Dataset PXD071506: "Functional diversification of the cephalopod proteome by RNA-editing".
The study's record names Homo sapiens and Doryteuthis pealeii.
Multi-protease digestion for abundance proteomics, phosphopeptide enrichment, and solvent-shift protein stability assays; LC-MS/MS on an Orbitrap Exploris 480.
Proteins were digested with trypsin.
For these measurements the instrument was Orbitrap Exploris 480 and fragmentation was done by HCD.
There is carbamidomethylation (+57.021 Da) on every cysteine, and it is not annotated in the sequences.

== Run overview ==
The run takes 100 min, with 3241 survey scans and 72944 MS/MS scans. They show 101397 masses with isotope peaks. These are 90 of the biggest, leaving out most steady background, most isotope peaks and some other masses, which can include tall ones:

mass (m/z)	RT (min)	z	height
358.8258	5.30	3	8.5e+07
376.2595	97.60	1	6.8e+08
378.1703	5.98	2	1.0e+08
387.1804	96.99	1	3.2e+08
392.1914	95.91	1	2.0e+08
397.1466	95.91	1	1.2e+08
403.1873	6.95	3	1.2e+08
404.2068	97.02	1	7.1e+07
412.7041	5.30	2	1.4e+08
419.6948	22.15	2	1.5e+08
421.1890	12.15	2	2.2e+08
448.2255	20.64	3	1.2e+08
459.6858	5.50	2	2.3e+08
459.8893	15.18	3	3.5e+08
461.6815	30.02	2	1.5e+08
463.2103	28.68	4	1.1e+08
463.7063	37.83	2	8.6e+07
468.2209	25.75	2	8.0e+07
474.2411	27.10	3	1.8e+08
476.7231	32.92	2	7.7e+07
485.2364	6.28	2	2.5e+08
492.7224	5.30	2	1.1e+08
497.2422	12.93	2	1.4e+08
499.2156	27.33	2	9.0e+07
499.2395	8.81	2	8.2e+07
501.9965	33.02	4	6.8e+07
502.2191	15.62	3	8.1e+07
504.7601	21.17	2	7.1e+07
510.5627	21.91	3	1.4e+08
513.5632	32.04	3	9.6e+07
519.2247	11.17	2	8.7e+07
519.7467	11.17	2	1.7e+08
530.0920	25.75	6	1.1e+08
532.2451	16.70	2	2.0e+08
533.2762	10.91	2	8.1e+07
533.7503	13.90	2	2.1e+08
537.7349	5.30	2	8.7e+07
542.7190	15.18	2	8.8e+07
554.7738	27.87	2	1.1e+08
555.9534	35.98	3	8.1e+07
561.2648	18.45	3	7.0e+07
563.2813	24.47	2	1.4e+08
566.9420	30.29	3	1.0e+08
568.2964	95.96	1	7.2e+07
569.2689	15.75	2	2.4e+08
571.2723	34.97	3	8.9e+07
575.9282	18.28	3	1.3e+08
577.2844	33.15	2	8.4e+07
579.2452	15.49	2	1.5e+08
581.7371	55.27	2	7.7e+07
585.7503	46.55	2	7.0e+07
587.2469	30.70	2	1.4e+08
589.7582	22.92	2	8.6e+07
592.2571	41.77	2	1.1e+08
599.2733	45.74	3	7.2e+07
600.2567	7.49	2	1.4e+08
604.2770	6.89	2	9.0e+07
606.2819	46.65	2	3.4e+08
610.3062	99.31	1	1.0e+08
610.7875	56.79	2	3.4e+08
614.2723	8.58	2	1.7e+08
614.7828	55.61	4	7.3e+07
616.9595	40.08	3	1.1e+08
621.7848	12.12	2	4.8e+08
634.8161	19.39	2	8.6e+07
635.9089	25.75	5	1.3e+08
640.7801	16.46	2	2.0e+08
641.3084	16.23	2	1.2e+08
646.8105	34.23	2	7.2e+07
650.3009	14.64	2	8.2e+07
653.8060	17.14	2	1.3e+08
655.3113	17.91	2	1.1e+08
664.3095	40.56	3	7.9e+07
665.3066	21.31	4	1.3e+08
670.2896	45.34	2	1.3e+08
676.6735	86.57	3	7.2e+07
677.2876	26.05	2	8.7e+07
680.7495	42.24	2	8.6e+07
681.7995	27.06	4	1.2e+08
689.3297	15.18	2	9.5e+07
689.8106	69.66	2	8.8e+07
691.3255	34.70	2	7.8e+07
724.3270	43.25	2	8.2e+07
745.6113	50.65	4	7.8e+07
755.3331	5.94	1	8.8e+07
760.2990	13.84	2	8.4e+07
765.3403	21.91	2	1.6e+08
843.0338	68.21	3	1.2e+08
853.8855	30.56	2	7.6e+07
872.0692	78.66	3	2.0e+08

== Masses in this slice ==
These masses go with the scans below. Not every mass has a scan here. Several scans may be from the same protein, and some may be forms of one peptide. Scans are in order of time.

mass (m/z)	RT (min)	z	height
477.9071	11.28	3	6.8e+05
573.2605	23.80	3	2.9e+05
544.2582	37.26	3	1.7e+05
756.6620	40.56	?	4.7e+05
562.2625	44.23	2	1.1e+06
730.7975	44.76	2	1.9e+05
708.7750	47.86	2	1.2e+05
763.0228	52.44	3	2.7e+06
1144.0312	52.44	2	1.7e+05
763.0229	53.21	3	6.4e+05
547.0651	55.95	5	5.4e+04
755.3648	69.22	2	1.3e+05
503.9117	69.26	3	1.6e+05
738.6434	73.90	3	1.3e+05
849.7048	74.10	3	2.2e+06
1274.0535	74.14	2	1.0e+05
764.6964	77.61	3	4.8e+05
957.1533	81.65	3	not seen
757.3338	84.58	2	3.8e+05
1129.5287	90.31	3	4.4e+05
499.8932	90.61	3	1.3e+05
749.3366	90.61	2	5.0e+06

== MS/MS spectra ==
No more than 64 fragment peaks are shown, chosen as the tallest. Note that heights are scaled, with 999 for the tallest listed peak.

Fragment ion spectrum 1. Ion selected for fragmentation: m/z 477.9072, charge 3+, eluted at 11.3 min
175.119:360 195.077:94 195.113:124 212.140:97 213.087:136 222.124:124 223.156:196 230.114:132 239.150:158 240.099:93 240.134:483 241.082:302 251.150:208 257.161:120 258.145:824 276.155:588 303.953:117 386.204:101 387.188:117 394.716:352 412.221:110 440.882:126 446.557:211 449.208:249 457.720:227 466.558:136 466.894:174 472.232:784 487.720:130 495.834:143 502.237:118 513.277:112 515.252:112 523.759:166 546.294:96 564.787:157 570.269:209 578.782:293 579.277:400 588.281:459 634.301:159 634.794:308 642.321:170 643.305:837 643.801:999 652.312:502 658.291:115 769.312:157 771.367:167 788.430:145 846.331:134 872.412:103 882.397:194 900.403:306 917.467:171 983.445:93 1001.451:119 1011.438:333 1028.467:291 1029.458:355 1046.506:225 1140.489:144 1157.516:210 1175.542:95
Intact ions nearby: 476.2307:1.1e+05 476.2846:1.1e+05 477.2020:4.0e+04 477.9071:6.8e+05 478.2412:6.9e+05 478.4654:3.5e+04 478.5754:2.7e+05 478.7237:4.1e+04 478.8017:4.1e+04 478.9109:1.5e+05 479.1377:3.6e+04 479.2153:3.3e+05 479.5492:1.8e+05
Peptide: QKEEEEEIRNK
Assignment confidence: likely, 65%
From: Retrotransposon Gag-like protein 5 (RTL5, Q5HYW3, Homo sapiens), if the peptide is right
Peak annotations:
- 788.430: y6
- 394.716: y6²⁺
- 917.467: y7
- 1046.506: y8
- 523.759: y8²⁺
- 1175.542: y9
- 588.281: y9²⁺
- 257.161: b2
- 386.204: b3
- 515.252: b4
- 643.305: b10²⁺
- 579.277: y9-H2O²⁺
- 239.150: b2-H2O
- 240.134: b2-NH3
- 634.301: b10-H2O²⁺
- 634.794: b10-NH3²⁺
- 472.232: parent-NH3³⁺
- 387.188: internal KEE
- 513.277: internal EIRN
- 643.801: b10²⁺+i

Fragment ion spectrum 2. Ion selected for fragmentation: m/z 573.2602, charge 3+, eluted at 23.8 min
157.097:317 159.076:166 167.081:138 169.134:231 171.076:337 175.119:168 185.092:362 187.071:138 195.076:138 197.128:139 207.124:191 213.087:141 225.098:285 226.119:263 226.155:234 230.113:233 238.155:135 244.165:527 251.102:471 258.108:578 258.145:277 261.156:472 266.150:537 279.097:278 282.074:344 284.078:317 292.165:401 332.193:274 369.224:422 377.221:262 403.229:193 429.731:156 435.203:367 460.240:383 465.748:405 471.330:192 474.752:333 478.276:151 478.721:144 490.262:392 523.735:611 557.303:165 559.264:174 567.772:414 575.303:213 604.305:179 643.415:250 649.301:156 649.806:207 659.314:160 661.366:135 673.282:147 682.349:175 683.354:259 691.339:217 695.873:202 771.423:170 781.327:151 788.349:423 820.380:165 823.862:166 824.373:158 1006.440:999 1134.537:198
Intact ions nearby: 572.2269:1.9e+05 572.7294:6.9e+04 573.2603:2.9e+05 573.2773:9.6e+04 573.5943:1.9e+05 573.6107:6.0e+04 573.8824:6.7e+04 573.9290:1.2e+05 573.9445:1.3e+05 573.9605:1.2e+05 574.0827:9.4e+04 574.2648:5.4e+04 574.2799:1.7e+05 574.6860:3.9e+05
Peptide: AADYYKGEESNSAANK
Assignment confidence: confident, 99%
From: SNAP-type protein (Q25391, Doryteuthis pealeii)
Peak annotations:
- 261.156: y2
- 332.193: y3
- 403.229: y4
- 490.262: y5
- 604.305: y6
- 691.339: y7
- 820.380: y8
- 1006.440: y10
- 1134.537: y11
- 567.772: y11²⁺
- 649.301: y12²⁺
- 788.349: y14²⁺
- 823.862: y15²⁺
- 258.108: b3
- 559.264: y11-NH3²⁺
- 230.113: a3
- 649.806: y12²⁺+i

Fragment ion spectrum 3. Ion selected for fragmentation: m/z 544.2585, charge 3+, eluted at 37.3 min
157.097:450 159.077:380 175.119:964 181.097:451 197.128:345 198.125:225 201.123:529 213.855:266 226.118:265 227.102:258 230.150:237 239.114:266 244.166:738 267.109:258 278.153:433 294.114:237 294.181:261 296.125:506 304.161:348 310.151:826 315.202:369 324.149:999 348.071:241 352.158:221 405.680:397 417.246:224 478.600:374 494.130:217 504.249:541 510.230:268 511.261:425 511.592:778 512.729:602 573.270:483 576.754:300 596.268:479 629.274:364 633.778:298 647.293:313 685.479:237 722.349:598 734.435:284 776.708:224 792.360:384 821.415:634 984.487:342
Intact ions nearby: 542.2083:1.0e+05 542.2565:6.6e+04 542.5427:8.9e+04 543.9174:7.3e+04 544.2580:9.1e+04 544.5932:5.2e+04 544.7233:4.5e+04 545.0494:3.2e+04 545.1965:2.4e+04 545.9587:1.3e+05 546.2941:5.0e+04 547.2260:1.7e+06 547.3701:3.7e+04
Peptide: HEAATHYVDAGNAFK
Assignment confidence: confident, 99%
From: SNAP-type protein (Q25391, Doryteuthis pealeii)
Peak annotations:
- 294.181: y2
- 304.161: y6²⁺
- 722.349: y7
- 821.415: y8
- 984.487: y9
- 267.109: b2
- 510.230: b5
- 647.293: b6
- 324.149: b6²⁺
- 405.680: b7²⁺
- 512.729: b9²⁺
- 576.754: b11²⁺
- 633.778: b12²⁺
- 629.274: b6-H2O
- 239.114: a2
- 310.151: a3

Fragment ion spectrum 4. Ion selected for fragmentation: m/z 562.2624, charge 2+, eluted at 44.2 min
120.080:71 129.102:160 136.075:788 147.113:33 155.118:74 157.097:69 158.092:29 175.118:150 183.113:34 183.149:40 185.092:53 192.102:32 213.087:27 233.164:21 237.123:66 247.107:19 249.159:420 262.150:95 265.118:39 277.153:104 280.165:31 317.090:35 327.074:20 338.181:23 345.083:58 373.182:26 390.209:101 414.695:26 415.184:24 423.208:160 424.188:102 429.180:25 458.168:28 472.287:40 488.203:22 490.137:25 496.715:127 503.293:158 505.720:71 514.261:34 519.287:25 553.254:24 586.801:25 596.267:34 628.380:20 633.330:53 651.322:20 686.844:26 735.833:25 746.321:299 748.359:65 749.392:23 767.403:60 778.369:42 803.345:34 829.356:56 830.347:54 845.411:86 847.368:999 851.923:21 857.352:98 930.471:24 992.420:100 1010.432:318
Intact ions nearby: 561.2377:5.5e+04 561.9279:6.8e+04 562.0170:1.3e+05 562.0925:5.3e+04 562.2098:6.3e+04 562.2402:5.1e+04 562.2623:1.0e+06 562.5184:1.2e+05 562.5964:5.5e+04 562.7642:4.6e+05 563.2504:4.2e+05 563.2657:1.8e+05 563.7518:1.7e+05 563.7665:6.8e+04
Peptide: LYTY[+79.9663]IQSR
Assignment confidence: confident, 99%
From: Dual specificity tyrosine-phosphorylation-regulated kinase 3 (DYRK3, O43781, Homo sapiens)
Peak annotations:
- 175.118: y1
- 262.150: y2
- 390.209: y3
- 503.293: y4
- 746.321: y5
- 847.368: y6
- 424.188: y6²⁺
- 1010.432: y7
- 505.720: y7²⁺
- 277.153: b2
- 158.092: y1-NH3
- 373.182: y3-NH3
- 829.356: y6-H2O
- 830.347: y6-NH3
- 415.184: y6-H2O²⁺
- 992.420: y7-H2O
- 496.715: y7-H2O²⁺
- 249.159: a2
- 553.254: parent-H2O²⁺
- 237.123: internal YT-CO
- 247.107: internal YT-H2O
- 265.118: internal YT
- 317.090: internal TY[+79.9663]-CO
- 327.074: internal TY[+79.9663]-H2O
- 345.083: internal TY[+79.9663]
- 458.168: internal TY[+79.9663]I
- 136.075: imm Y

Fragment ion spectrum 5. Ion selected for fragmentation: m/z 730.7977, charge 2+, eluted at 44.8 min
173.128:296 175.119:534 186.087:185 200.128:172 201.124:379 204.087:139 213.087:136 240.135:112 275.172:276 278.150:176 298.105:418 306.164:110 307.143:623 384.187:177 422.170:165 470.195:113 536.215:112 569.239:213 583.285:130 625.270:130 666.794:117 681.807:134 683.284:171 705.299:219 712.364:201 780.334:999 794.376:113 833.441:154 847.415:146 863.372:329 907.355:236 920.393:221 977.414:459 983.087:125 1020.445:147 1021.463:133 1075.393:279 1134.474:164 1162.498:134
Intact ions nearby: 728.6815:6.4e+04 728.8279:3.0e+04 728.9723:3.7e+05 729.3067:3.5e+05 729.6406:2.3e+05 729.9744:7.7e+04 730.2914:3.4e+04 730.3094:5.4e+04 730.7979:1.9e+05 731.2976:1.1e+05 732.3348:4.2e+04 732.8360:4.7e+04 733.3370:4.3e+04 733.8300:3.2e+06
Peptide: LSGQGGT[+79.9663]PNFDCK
Assignment confidence: confident, 99%
From: Kv2 voltage-gated potassium channel (O18476, Doryteuthis pealeii)
Peak annotations:
- 307.143: y2
- 422.170: y3
- 569.239: y4
- 683.284: y5
- 780.334: y6
- 1075.393: y9
- 201.124: b2
- 863.372: y7-H3PO4
- 920.393: y8-H3PO4
- 977.414: y9-H3PO4
- 1162.498: y11-H3PO4
- 625.270: y12-H3PO4²⁺
- 240.135: b3-H2O
- 583.285: b7-H3PO4
- 794.376: b9-H3PO4
- 173.128: a2
- 681.807: parent-H3PO4²⁺
- 186.087: internal GQ

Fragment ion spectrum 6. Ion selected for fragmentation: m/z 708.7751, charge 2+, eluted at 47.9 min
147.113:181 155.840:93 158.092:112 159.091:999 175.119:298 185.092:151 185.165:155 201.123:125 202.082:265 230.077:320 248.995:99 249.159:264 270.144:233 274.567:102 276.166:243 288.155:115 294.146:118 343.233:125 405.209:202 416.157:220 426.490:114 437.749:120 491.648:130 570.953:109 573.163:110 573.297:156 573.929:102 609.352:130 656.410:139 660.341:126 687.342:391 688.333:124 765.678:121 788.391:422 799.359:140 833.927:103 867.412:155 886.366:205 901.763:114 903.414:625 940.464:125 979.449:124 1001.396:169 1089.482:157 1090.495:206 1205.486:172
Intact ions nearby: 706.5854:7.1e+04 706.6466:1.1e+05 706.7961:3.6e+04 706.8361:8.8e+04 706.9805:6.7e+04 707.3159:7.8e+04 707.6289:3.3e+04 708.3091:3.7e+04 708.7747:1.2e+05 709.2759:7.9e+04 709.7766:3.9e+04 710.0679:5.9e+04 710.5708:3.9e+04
Peptide: NDWDTNS[+79.9663]VETR
Assignment confidence: probable, 95%
From: Kv2 voltage-gated potassium channel (O18476, Doryteuthis pealeii)
Peak annotations:
- 175.119: y1
- 276.166: y2
- 405.209: y3
- 886.366: y7
- 1001.396: y8
- 230.077: b2
- 416.157: b3
- 158.092: y1-NH3
- 573.297: y5-H3PO4
- 687.342: y6-H3PO4
- 788.391: y7-H3PO4
- 903.414: y8-H3PO4
- 202.082: a2
- 159.091: imm W

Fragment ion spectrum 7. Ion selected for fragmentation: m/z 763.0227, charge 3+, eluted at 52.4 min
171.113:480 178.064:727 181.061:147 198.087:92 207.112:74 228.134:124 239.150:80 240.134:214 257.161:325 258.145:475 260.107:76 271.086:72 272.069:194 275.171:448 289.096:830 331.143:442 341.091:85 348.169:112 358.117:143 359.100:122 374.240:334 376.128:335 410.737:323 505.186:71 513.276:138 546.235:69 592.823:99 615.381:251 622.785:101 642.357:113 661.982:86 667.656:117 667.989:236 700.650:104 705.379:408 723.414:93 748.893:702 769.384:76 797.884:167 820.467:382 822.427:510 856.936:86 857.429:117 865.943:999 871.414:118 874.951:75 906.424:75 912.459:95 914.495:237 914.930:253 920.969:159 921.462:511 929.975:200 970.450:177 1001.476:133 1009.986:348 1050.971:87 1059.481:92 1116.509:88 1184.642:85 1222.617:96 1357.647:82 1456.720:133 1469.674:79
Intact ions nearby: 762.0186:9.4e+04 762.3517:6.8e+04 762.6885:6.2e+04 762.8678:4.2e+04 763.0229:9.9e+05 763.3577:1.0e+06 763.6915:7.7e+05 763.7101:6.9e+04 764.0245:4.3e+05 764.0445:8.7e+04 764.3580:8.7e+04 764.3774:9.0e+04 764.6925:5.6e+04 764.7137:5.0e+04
Peptide: AVCQSFSGS[+79.9663]VNRPSDQIVQK
Assignment confidence: probable, 90%
Next best: AVCQSFS[+79.9663]GSVNRPSDQIVQK [unlikely, 10%]
From: Kv2 voltage-gated potassium channel (O18476, Doryteuthis pealeii)
Peak annotations (first sequence):
- 275.171: y2
- 374.240: y3
- 615.381: y5
- 914.495: y8
- 1184.642: y10
- 592.823: y10²⁺
- 642.357: y11²⁺
- 797.884: y14²⁺
- 871.414: y15²⁺
- 914.930: y16²⁺
- 171.113: b2
- 331.143: b3
- 546.235: b5
- 257.161: y2-H2O
- 258.145: y2-NH3
- 705.379: y13-H3PO4²⁺
- 748.893: y14-H3PO4²⁺
- 822.427: y15-H3PO4²⁺
- 865.943: y16-H3PO4²⁺
- 906.424: y16-NH3²⁺
- 929.975: y17-H3PO4²⁺
- 970.450: y17-NH3²⁺
- 1009.986: y18-H3PO4²⁺
- 228.134: internal VQ
- 260.107: internal VC
- 289.096: internal CQ
- 358.117: internal CQS-H2O
- 376.128: internal CQS

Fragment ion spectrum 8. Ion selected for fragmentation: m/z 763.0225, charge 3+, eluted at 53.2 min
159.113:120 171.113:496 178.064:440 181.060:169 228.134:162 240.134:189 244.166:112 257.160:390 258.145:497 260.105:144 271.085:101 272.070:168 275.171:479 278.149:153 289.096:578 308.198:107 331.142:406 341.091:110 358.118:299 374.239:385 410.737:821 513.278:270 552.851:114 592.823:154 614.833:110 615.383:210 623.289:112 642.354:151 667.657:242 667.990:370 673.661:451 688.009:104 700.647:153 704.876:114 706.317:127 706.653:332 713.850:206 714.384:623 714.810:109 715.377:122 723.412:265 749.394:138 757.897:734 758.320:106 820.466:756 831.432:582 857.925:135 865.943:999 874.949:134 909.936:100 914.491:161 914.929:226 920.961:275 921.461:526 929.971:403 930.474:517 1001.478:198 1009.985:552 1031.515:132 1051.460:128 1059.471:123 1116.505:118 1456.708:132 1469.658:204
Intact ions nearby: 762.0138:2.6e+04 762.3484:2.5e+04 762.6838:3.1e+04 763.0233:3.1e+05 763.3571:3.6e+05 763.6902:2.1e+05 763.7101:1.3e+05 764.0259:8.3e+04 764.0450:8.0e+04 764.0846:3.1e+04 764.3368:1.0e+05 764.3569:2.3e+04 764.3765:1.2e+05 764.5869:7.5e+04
The same precursor as scan 7. A modification may sit on another residue here, which would move the fragments between the two sites. Recurring here: scan 7's b3, y2, y3, y5, y8, y10²⁺, y11²⁺ and y16²⁺.
Peptide: AVCQS[+79.9663]FSGSVNRPSDQIVQK
Assignment confidence: confident, 99%
From: Kv2 voltage-gated potassium channel (O18476, Doryteuthis pealeii)
Peak annotations:
- 275.171: y2
- 374.239: y3
- 244.166: y4²⁺
- 615.383: y5
- 308.198: y5²⁺
- 914.491: y8
- 592.823: y10²⁺
- 642.354: y11²⁺
- 714.384: y13²⁺
- 757.897: y14²⁺
- 831.432: y15²⁺
- 914.929: y16²⁺
- 706.317: y18³⁺
- 171.113: b2
- 331.142: b3
- 257.160: y2-H2O
- 258.145: y2-NH3
- 749.394: y14-NH3²⁺
- 865.943: y16-H3PO4²⁺
- 929.971: y17-H3PO4²⁺
- 1009.985: y18-H3PO4²⁺
- 228.134: internal VQ
- 260.105: internal VC
- 289.096: internal CQ
- 930.474: y17-H3PO4²⁺+i

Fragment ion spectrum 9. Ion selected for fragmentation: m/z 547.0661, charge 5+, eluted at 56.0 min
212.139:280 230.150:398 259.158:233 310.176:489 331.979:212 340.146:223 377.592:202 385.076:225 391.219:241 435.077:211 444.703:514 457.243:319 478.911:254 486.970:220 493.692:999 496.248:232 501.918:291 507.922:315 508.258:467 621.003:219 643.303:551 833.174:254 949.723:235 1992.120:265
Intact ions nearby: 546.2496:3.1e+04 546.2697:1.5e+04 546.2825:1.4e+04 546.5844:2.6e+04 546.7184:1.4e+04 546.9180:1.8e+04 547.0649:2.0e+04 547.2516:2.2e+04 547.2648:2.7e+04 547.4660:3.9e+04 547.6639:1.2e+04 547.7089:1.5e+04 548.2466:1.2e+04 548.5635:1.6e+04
Peptide: TKPIWTRNPDDITQEEYGEFYK selected as M+1
Assignment confidence: possible, 55%
From: Heat shock protein HSP 90-beta (HSP90AB1, P08238, Homo sapiens), if the peptide is right
Peak annotations:
- 310.176: y2
- 457.243: y3
- 643.303: y5
- 230.150: b2
- 212.139: b2-H2O

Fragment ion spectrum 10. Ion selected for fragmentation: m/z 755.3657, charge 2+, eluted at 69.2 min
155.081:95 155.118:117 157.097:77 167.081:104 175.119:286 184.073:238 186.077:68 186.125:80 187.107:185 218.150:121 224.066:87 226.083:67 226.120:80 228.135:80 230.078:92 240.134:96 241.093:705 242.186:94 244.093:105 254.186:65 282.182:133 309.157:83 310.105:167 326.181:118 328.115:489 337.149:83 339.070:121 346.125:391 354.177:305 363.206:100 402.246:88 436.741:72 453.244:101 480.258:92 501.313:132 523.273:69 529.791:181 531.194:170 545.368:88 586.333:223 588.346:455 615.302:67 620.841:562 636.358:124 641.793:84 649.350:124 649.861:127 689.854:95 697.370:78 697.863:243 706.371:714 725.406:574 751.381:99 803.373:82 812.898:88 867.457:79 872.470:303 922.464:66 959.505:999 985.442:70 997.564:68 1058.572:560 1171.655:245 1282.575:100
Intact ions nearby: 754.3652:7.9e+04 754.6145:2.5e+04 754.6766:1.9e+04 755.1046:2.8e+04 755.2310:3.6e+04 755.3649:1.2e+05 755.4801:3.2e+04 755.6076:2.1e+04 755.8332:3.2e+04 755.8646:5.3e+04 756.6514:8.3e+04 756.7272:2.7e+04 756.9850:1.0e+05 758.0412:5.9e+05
Peptide: NGS[+79.9663]IVSFHSVNLR
Assignment confidence: confident, 99%
From: Kv2 voltage-gated potassium channel (O18476, Doryteuthis pealeii)
Peak annotations:
- 175.119: y1
- 402.246: y3
- 501.313: y4
- 588.346: y5
- 725.406: y6
- 363.206: y6²⁺
- 872.470: y7
- 436.741: y7²⁺
- 959.505: y8
- 480.258: y8²⁺
- 1058.572: y9
- 529.791: y9²⁺
- 1171.655: y10
- 586.333: y10²⁺
- 339.070: b3
- 620.841: y11-H3PO4²⁺
- 649.350: y12-H3PO4²⁺
- 241.093: b3-H3PO4
- 354.177: b4-H3PO4
- 453.244: b5-H3PO4
- 706.371: parent-H3PO4²⁺
- 187.107: internal VS
- 228.135: internal NL

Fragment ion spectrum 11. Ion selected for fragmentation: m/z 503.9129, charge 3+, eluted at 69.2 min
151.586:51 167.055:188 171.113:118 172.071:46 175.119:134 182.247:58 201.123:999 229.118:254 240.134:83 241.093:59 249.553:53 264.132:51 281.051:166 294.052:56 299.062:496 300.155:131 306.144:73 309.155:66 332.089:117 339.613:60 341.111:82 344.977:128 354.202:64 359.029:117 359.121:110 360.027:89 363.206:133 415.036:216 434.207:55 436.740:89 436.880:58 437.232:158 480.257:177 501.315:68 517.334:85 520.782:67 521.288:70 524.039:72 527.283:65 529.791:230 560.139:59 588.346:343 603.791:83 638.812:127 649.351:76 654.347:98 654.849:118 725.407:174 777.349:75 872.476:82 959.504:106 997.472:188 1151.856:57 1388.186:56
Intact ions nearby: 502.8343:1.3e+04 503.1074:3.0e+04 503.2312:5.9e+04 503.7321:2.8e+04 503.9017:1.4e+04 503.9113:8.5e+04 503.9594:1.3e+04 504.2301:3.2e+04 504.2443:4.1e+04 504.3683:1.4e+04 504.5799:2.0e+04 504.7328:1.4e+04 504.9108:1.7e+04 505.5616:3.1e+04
The same neutral mass as scan 10, in a different charge state and at about the same time. The peaks in common include that scan's y5, y6, y6²⁺, y7, y7²⁺, y8, y8²⁺ and y9²⁺.
Peptide: NGS[+79.9663]IVSFHSVNLR
Assignment confidence: confident, 99%
From: Kv2 voltage-gated potassium channel (O18476, Doryteuthis pealeii)
Peak annotations:
- 175.119: y1
- 501.315: y4
- 588.346: y5
- 725.407: y6
- 363.206: y6²⁺
- 872.476: y7
- 436.740: y7²⁺
- 959.504: y8
- 480.257: y8²⁺
- 529.791: y9²⁺
- 172.071: b2
- 354.202: y6-H2O²⁺
- 520.782: y9-H2O²⁺
- 649.351: y12-H3PO4²⁺
- 241.093: b3-H3PO4
- 521.288: y9-H2O²⁺+i

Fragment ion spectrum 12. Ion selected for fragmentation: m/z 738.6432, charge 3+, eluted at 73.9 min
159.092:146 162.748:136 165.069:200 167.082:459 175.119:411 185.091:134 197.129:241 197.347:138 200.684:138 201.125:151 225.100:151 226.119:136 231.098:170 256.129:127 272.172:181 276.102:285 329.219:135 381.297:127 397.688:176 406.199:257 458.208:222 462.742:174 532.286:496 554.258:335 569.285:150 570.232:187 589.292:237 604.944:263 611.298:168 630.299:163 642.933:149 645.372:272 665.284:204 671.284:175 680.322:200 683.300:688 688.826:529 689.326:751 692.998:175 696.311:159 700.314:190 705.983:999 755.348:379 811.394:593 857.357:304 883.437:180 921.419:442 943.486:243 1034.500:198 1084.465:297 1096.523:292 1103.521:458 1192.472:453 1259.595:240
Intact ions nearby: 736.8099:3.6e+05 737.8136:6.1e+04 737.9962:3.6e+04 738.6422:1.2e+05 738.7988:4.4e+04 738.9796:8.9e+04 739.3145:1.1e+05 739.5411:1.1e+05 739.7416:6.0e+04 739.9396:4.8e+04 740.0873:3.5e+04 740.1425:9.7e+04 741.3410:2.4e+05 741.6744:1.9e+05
Peptide: unknown

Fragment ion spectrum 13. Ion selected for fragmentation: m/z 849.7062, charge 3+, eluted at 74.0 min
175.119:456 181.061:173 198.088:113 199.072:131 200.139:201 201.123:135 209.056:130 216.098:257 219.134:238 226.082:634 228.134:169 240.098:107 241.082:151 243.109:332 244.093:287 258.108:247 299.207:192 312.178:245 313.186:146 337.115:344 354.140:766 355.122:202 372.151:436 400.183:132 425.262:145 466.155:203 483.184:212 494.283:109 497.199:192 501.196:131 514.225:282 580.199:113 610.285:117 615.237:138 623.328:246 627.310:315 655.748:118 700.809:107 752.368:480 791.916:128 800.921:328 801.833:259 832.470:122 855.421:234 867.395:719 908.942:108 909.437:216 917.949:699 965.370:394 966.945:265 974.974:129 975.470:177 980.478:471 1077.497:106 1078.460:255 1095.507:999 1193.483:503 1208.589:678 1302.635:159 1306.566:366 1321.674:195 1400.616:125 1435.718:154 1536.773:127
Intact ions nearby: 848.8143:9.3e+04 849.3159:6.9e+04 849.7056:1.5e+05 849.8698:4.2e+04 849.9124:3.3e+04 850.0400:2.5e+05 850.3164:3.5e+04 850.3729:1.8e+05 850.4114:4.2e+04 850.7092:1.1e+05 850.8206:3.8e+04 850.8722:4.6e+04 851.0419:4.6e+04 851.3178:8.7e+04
Peptide: ENQENPSNTNLLDIDEES[+79.9663]LHR
Assignment confidence: confident, 99%
From: Kv2 voltage-gated potassium channel (O18476, Doryteuthis pealeii)
Peak annotations:
- 175.119: y1
- 312.178: y2
- 425.262: y3
- 965.370: y7
- 1078.460: y8
- 1193.483: y9
- 1306.566: y10
- 966.945: y16²⁺
- 244.093: b2
- 372.151: b3
- 501.196: b4
- 615.237: b5
- 494.283: y4-H3PO4
- 623.328: y5-H3PO4
- 752.368: y6-H3PO4
- 867.395: y7-H3PO4
- 980.478: y8-H3PO4
- 1095.507: y9-H3PO4
- 1208.589: y10-H3PO4
- 1321.674: y11-H3PO4
- 1435.718: y12-H3PO4
- 1536.773: y13-H3PO4
- 917.949: y16-H3PO4²⁺
- 974.974: y17-H3PO4²⁺
- 226.082: b2-H2O
- 354.140: b3-H2O
- 355.122: b3-NH3
- 216.098: a2
- 200.139: internal NL-CO
- 228.134: internal NL
- 240.098: internal QE-H2O
- 243.109: internal NQ
- 258.108: internal QE
- 400.183: internal PSNT
- 514.225: internal PSNTN
- 627.310: internal PSNTNL
- 975.470: y17-H3PO4²⁺+i

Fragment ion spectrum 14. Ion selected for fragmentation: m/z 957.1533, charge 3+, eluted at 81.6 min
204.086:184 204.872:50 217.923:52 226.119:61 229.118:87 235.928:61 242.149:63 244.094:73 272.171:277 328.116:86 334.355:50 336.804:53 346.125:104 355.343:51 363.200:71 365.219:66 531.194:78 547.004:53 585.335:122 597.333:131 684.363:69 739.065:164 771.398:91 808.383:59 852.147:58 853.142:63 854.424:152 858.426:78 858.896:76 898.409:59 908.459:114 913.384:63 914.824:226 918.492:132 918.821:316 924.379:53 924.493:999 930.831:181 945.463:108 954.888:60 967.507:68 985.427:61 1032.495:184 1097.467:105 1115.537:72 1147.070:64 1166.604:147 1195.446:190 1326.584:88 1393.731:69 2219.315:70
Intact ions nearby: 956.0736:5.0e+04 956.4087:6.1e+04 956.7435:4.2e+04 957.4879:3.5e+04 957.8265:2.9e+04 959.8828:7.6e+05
Peptide: not identified

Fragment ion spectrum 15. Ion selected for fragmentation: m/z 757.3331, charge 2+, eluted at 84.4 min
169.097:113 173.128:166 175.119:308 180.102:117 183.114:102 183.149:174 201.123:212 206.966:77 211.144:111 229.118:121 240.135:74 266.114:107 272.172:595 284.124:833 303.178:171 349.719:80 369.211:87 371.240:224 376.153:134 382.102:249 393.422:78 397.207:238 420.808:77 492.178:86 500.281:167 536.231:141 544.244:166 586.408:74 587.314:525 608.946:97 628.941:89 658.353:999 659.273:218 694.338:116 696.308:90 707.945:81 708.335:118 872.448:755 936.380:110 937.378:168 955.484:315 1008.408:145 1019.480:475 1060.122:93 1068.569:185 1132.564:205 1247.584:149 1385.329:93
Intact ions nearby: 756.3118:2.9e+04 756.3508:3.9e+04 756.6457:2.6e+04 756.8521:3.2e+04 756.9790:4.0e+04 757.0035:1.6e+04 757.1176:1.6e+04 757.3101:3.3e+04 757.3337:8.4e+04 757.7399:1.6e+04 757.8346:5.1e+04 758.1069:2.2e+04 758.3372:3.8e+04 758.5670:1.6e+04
Peptide: S[+79.9663]VDLM[+15.9949]DVASEVPR
Assignment confidence: confident, 99%
From: Kv2 voltage-gated potassium channel (O18476, Doryteuthis pealeii)
Peak annotations:
- 175.119: y1
- 272.172: y2
- 371.240: y3
- 500.281: y4
- 587.314: y5
- 658.353: y6
- 872.448: y8
- 1019.480: y9
- 1132.564: y10
- 1247.584: y11
- 382.102: b3
- 955.484: y9-CH4SO
- 1068.569: y10-CH4SO
- 169.097: b2-H3PO4
- 284.124: b3-H3PO4
- 397.207: b4-H3PO4
- 544.244: b5-H3PO4
- 659.273: b6-H3PO4
- 201.123: internal DL-CO
- 229.118: internal DL
- 376.153: internal DLM[+15.9949]

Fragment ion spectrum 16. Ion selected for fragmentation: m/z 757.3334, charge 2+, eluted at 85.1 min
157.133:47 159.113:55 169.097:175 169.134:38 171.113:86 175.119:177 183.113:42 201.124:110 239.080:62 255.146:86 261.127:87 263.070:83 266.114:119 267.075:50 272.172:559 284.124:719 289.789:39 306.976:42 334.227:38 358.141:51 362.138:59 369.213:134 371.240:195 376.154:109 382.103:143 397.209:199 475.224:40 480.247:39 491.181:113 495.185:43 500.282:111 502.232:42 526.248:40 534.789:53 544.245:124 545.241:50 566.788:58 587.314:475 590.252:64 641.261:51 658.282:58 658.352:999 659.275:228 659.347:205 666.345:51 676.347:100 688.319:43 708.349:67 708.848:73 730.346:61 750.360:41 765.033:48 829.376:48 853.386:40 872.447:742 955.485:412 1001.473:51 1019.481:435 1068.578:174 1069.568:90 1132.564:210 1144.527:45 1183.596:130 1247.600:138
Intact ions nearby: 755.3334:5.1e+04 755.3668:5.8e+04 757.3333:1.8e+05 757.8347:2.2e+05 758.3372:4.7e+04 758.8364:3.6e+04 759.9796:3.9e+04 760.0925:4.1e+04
The same precursor as scan 15. The peaks in common include that scan's y3, y4, y5, y6, y8, y9, y10 and y11.
Peptide: S[+79.9663]VDLM[+15.9949]DVASEVPR
Assignment confidence: confident, 99%
From: Kv2 voltage-gated potassium channel (O18476, Doryteuthis pealeii)
Peak annotations:
- 175.119: y1
- 272.172: y2
- 371.240: y3
- 500.282: y4
- 587.314: y5
- 658.352: y6
- 872.447: y8
- 1019.481: y9
- 1132.564: y10
- 566.788: y10²⁺
- 1247.600: y11
- 267.075: b2
- 382.103: b3
- 495.185: b4
- 255.146: y2-NH3
- 955.485: y9-CH4SO
- 1001.473: y9-H2O
- 534.789: y10-CH4SO²⁺
- 1183.596: y11-CH4SO
- 169.097: b2-H3PO4
- 284.124: b3-H3PO4
- 397.209: b4-H3PO4
- 544.245: b5-H3PO4
- 659.275: b6-H3PO4
- 829.376: b8-H3PO4
- 1144.527: b11-H3PO4
- 239.080: a2
- 708.349: parent-H3PO4²⁺
- 171.113: internal VA
- 261.127: internal LM[+15.9949]
- 263.070: internal M[+15.9949]D
- 362.138: internal M[+15.9949]DV
- 376.154: internal DLM[+15.9949]
- 475.224: internal VDLM[+15.9949]
- 491.181: internal DLM[+15.9949]D
- 708.848: parent-H3PO4²⁺+i

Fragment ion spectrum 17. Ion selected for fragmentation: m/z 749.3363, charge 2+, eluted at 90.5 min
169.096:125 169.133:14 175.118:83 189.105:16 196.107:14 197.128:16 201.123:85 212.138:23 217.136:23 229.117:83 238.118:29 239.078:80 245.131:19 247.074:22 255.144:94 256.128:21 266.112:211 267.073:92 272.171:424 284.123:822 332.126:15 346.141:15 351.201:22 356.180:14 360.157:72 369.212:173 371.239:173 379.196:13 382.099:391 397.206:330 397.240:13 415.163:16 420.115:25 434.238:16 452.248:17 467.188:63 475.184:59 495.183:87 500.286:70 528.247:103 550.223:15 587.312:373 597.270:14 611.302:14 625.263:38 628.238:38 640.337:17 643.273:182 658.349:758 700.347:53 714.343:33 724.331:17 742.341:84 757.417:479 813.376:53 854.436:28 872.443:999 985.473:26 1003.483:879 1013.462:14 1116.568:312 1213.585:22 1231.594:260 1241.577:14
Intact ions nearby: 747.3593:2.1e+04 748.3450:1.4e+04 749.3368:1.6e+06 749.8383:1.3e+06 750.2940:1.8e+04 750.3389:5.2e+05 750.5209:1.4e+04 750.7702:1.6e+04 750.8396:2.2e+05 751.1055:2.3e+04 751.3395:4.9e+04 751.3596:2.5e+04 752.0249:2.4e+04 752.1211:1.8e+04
Relative to scan 15, the neutral mass is about 15.99 Da lighter. Recurring here: scan 15's b3, y1, y2, y3, y4, y5, y6 and y8. Shifted by that mass: that scan's y9 to 1003.483, y10 to 1116.568, y11 to 1231.594.
Peptide: S[+79.9663]VDLMDVASEVPR
Assignment confidence: confident, 99%
From: Kv2 voltage-gated potassium channel (O18476, Doryteuthis pealeii)
Peak annotations:
- 175.118: y1
- 272.171: y2
- 371.239: y3
- 500.286: y4
- 587.312: y5
- 658.349: y6
- 757.417: y7
- 872.443: y8
- 1003.483: y9
- 1116.568: y10
- 1231.594: y11
- 267.073: b2
- 382.099: b3
- 495.183: b4
- 255.144: y2-NH3
- 640.337: y6-H2O
- 854.436: y8-H2O
- 985.473: y9-H2O
- 1213.585: y11-H2O
- 169.096: b2-H3PO4
- 284.123: b3-H3PO4
- 397.206: b4-H3PO4
- 528.247: b5-H3PO4
- 643.273: b6-H3PO4
- 742.341: b7-H3PO4
- 813.376: b8-H3PO4
- 239.078: a2
- 467.188: a4
- 700.347: parent-H3PO4²⁺
- 169.133: internal VP-CO
- 197.128: internal VP
- 201.123: internal DL-CO
- 217.136: internal LM-CO
- 229.117: internal DL
- 245.131: internal LM
- 247.074: internal MD
- 346.141: internal MDV
- 360.157: internal DLM
- 475.184: internal DLMD

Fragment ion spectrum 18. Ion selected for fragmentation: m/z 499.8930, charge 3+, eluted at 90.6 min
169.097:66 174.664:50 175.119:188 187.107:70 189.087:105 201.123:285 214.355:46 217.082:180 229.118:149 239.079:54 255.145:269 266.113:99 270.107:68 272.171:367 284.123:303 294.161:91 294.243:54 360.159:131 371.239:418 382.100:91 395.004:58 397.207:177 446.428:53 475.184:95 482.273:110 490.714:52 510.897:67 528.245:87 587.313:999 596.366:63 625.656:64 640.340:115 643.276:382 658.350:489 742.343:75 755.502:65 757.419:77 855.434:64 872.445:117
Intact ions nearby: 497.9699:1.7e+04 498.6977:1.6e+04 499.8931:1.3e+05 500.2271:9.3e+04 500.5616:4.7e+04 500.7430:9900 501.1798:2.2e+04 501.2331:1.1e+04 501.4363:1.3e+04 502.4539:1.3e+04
Same neutral mass as scan 17, in a different charge state and at about the same time. Shared peaks include scan 17's b3, y1, y2, y3, y5, y6, y7 and y8.
Peptide: S[+79.9663]VDLMDVASEVPR
Assignment confidence: confident, 99%
From: Kv2 voltage-gated potassium channel (O18476, Doryteuthis pealeii)
Peak annotations:
- 175.119: y1
- 272.171: y2
- 371.239: y3
- 587.313: y5
- 294.161: y5²⁺
- 658.350: y6
- 757.419: y7
- 872.445: y8
- 382.100: b3
- 255.145: y2-NH3
- 482.273: y4-H2O
- 640.340: y6-H2O
- 169.097: b2-H3PO4
- 284.123: b3-H3PO4
- 397.207: b4-H3PO4
- 528.245: b5-H3PO4
- 643.276: b6-H3PO4
- 742.343: b7-H3PO4
- 239.079: a2
- 189.087: internal SE-CO
- 201.123: internal DL-CO
- 217.082: internal SE
- 229.118: internal DL
- 360.159: internal DLM
- 475.184: internal DLMD

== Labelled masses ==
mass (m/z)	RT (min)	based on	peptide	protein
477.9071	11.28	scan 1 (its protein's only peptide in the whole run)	QKEEEEEIRNK (uncertain)	RTL5, if the peptide is right (rests on one peptide)
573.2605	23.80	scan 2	AADYYKGEESNSAANK	SNAP-type protein (Q25391)
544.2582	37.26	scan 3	HEAATHYVDAGNAFK	SNAP-type protein (Q25391)
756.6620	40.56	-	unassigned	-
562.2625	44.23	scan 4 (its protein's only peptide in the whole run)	LYTY[+79.9663]IQSR	DYRK3 (rests on one peptide)
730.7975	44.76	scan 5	LSGQGGT[+79.9663]PNFDCK	Kv2 voltage-gated potassium channel (O18476)
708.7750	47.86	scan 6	NDWDTNS[+79.9663]VETR	Kv2 voltage-gated potassium channel (O18476)
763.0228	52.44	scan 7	AVCQSFSGS[+79.9663]VNRPSDQIVQK (site uncertain)	Kv2 voltage-gated potassium channel (O18476)
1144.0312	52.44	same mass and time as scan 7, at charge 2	AVCQSFSGS[+79.9663]VNRPSDQIVQK (site uncertain)	Kv2 voltage-gated potassium channel (O18476)
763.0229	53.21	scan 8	AVCQS[+79.9663]FSGSVNRPSDQIVQK	Kv2 voltage-gated potassium channel (O18476)
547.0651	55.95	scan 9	TKPIWTRNPDDITQEEYGEFYK selected as M+1 (uncertain)	HSP90AB1, if the peptide is right
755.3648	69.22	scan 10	NGS[+79.9663]IVSFHSVNLR	Kv2 voltage-gated potassium channel (O18476)
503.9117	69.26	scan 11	NGS[+79.9663]IVSFHSVNLR	Kv2 voltage-gated potassium channel (O18476)
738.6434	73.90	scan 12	unassigned	-
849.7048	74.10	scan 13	ENQENPSNTNLLDIDEES[+79.9663]LHR	Kv2 voltage-gated potassium channel (O18476)
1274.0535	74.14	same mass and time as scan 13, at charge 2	ENQENPSNTNLLDIDEES[+79.9663]LHR	Kv2 voltage-gated potassium channel (O18476)
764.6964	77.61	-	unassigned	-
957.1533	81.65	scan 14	unassigned	-
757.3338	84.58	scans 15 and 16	S[+79.9663]VDLM[+15.9949]DVASEVPR	Kv2 voltage-gated potassium channel (O18476)
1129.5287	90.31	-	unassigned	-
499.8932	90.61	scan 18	S[+79.9663]VDLMDVASEVPR	Kv2 voltage-gated potassium channel (O18476)
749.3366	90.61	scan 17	S[+79.9663]VDLMDVASEVPR	Kv2 voltage-gated potassium channel (O18476)

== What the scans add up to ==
- Scans 2 and 3: 2 peptides of SNAP-type protein (Q25391, Doryteuthis pealeii). These scans cover residues 77-91 and 146-161 of its 294 residues.
- Scans 5, 6, 7, 8, 10, 11, 13, 15, 16, 17 and 18: 6 peptides of Kv2 voltage-gated potassium channel (O18476, Doryteuthis pealeii). These scans cover residues 634-646, 652-675, 695-728 and 853-872 of its 908 residues.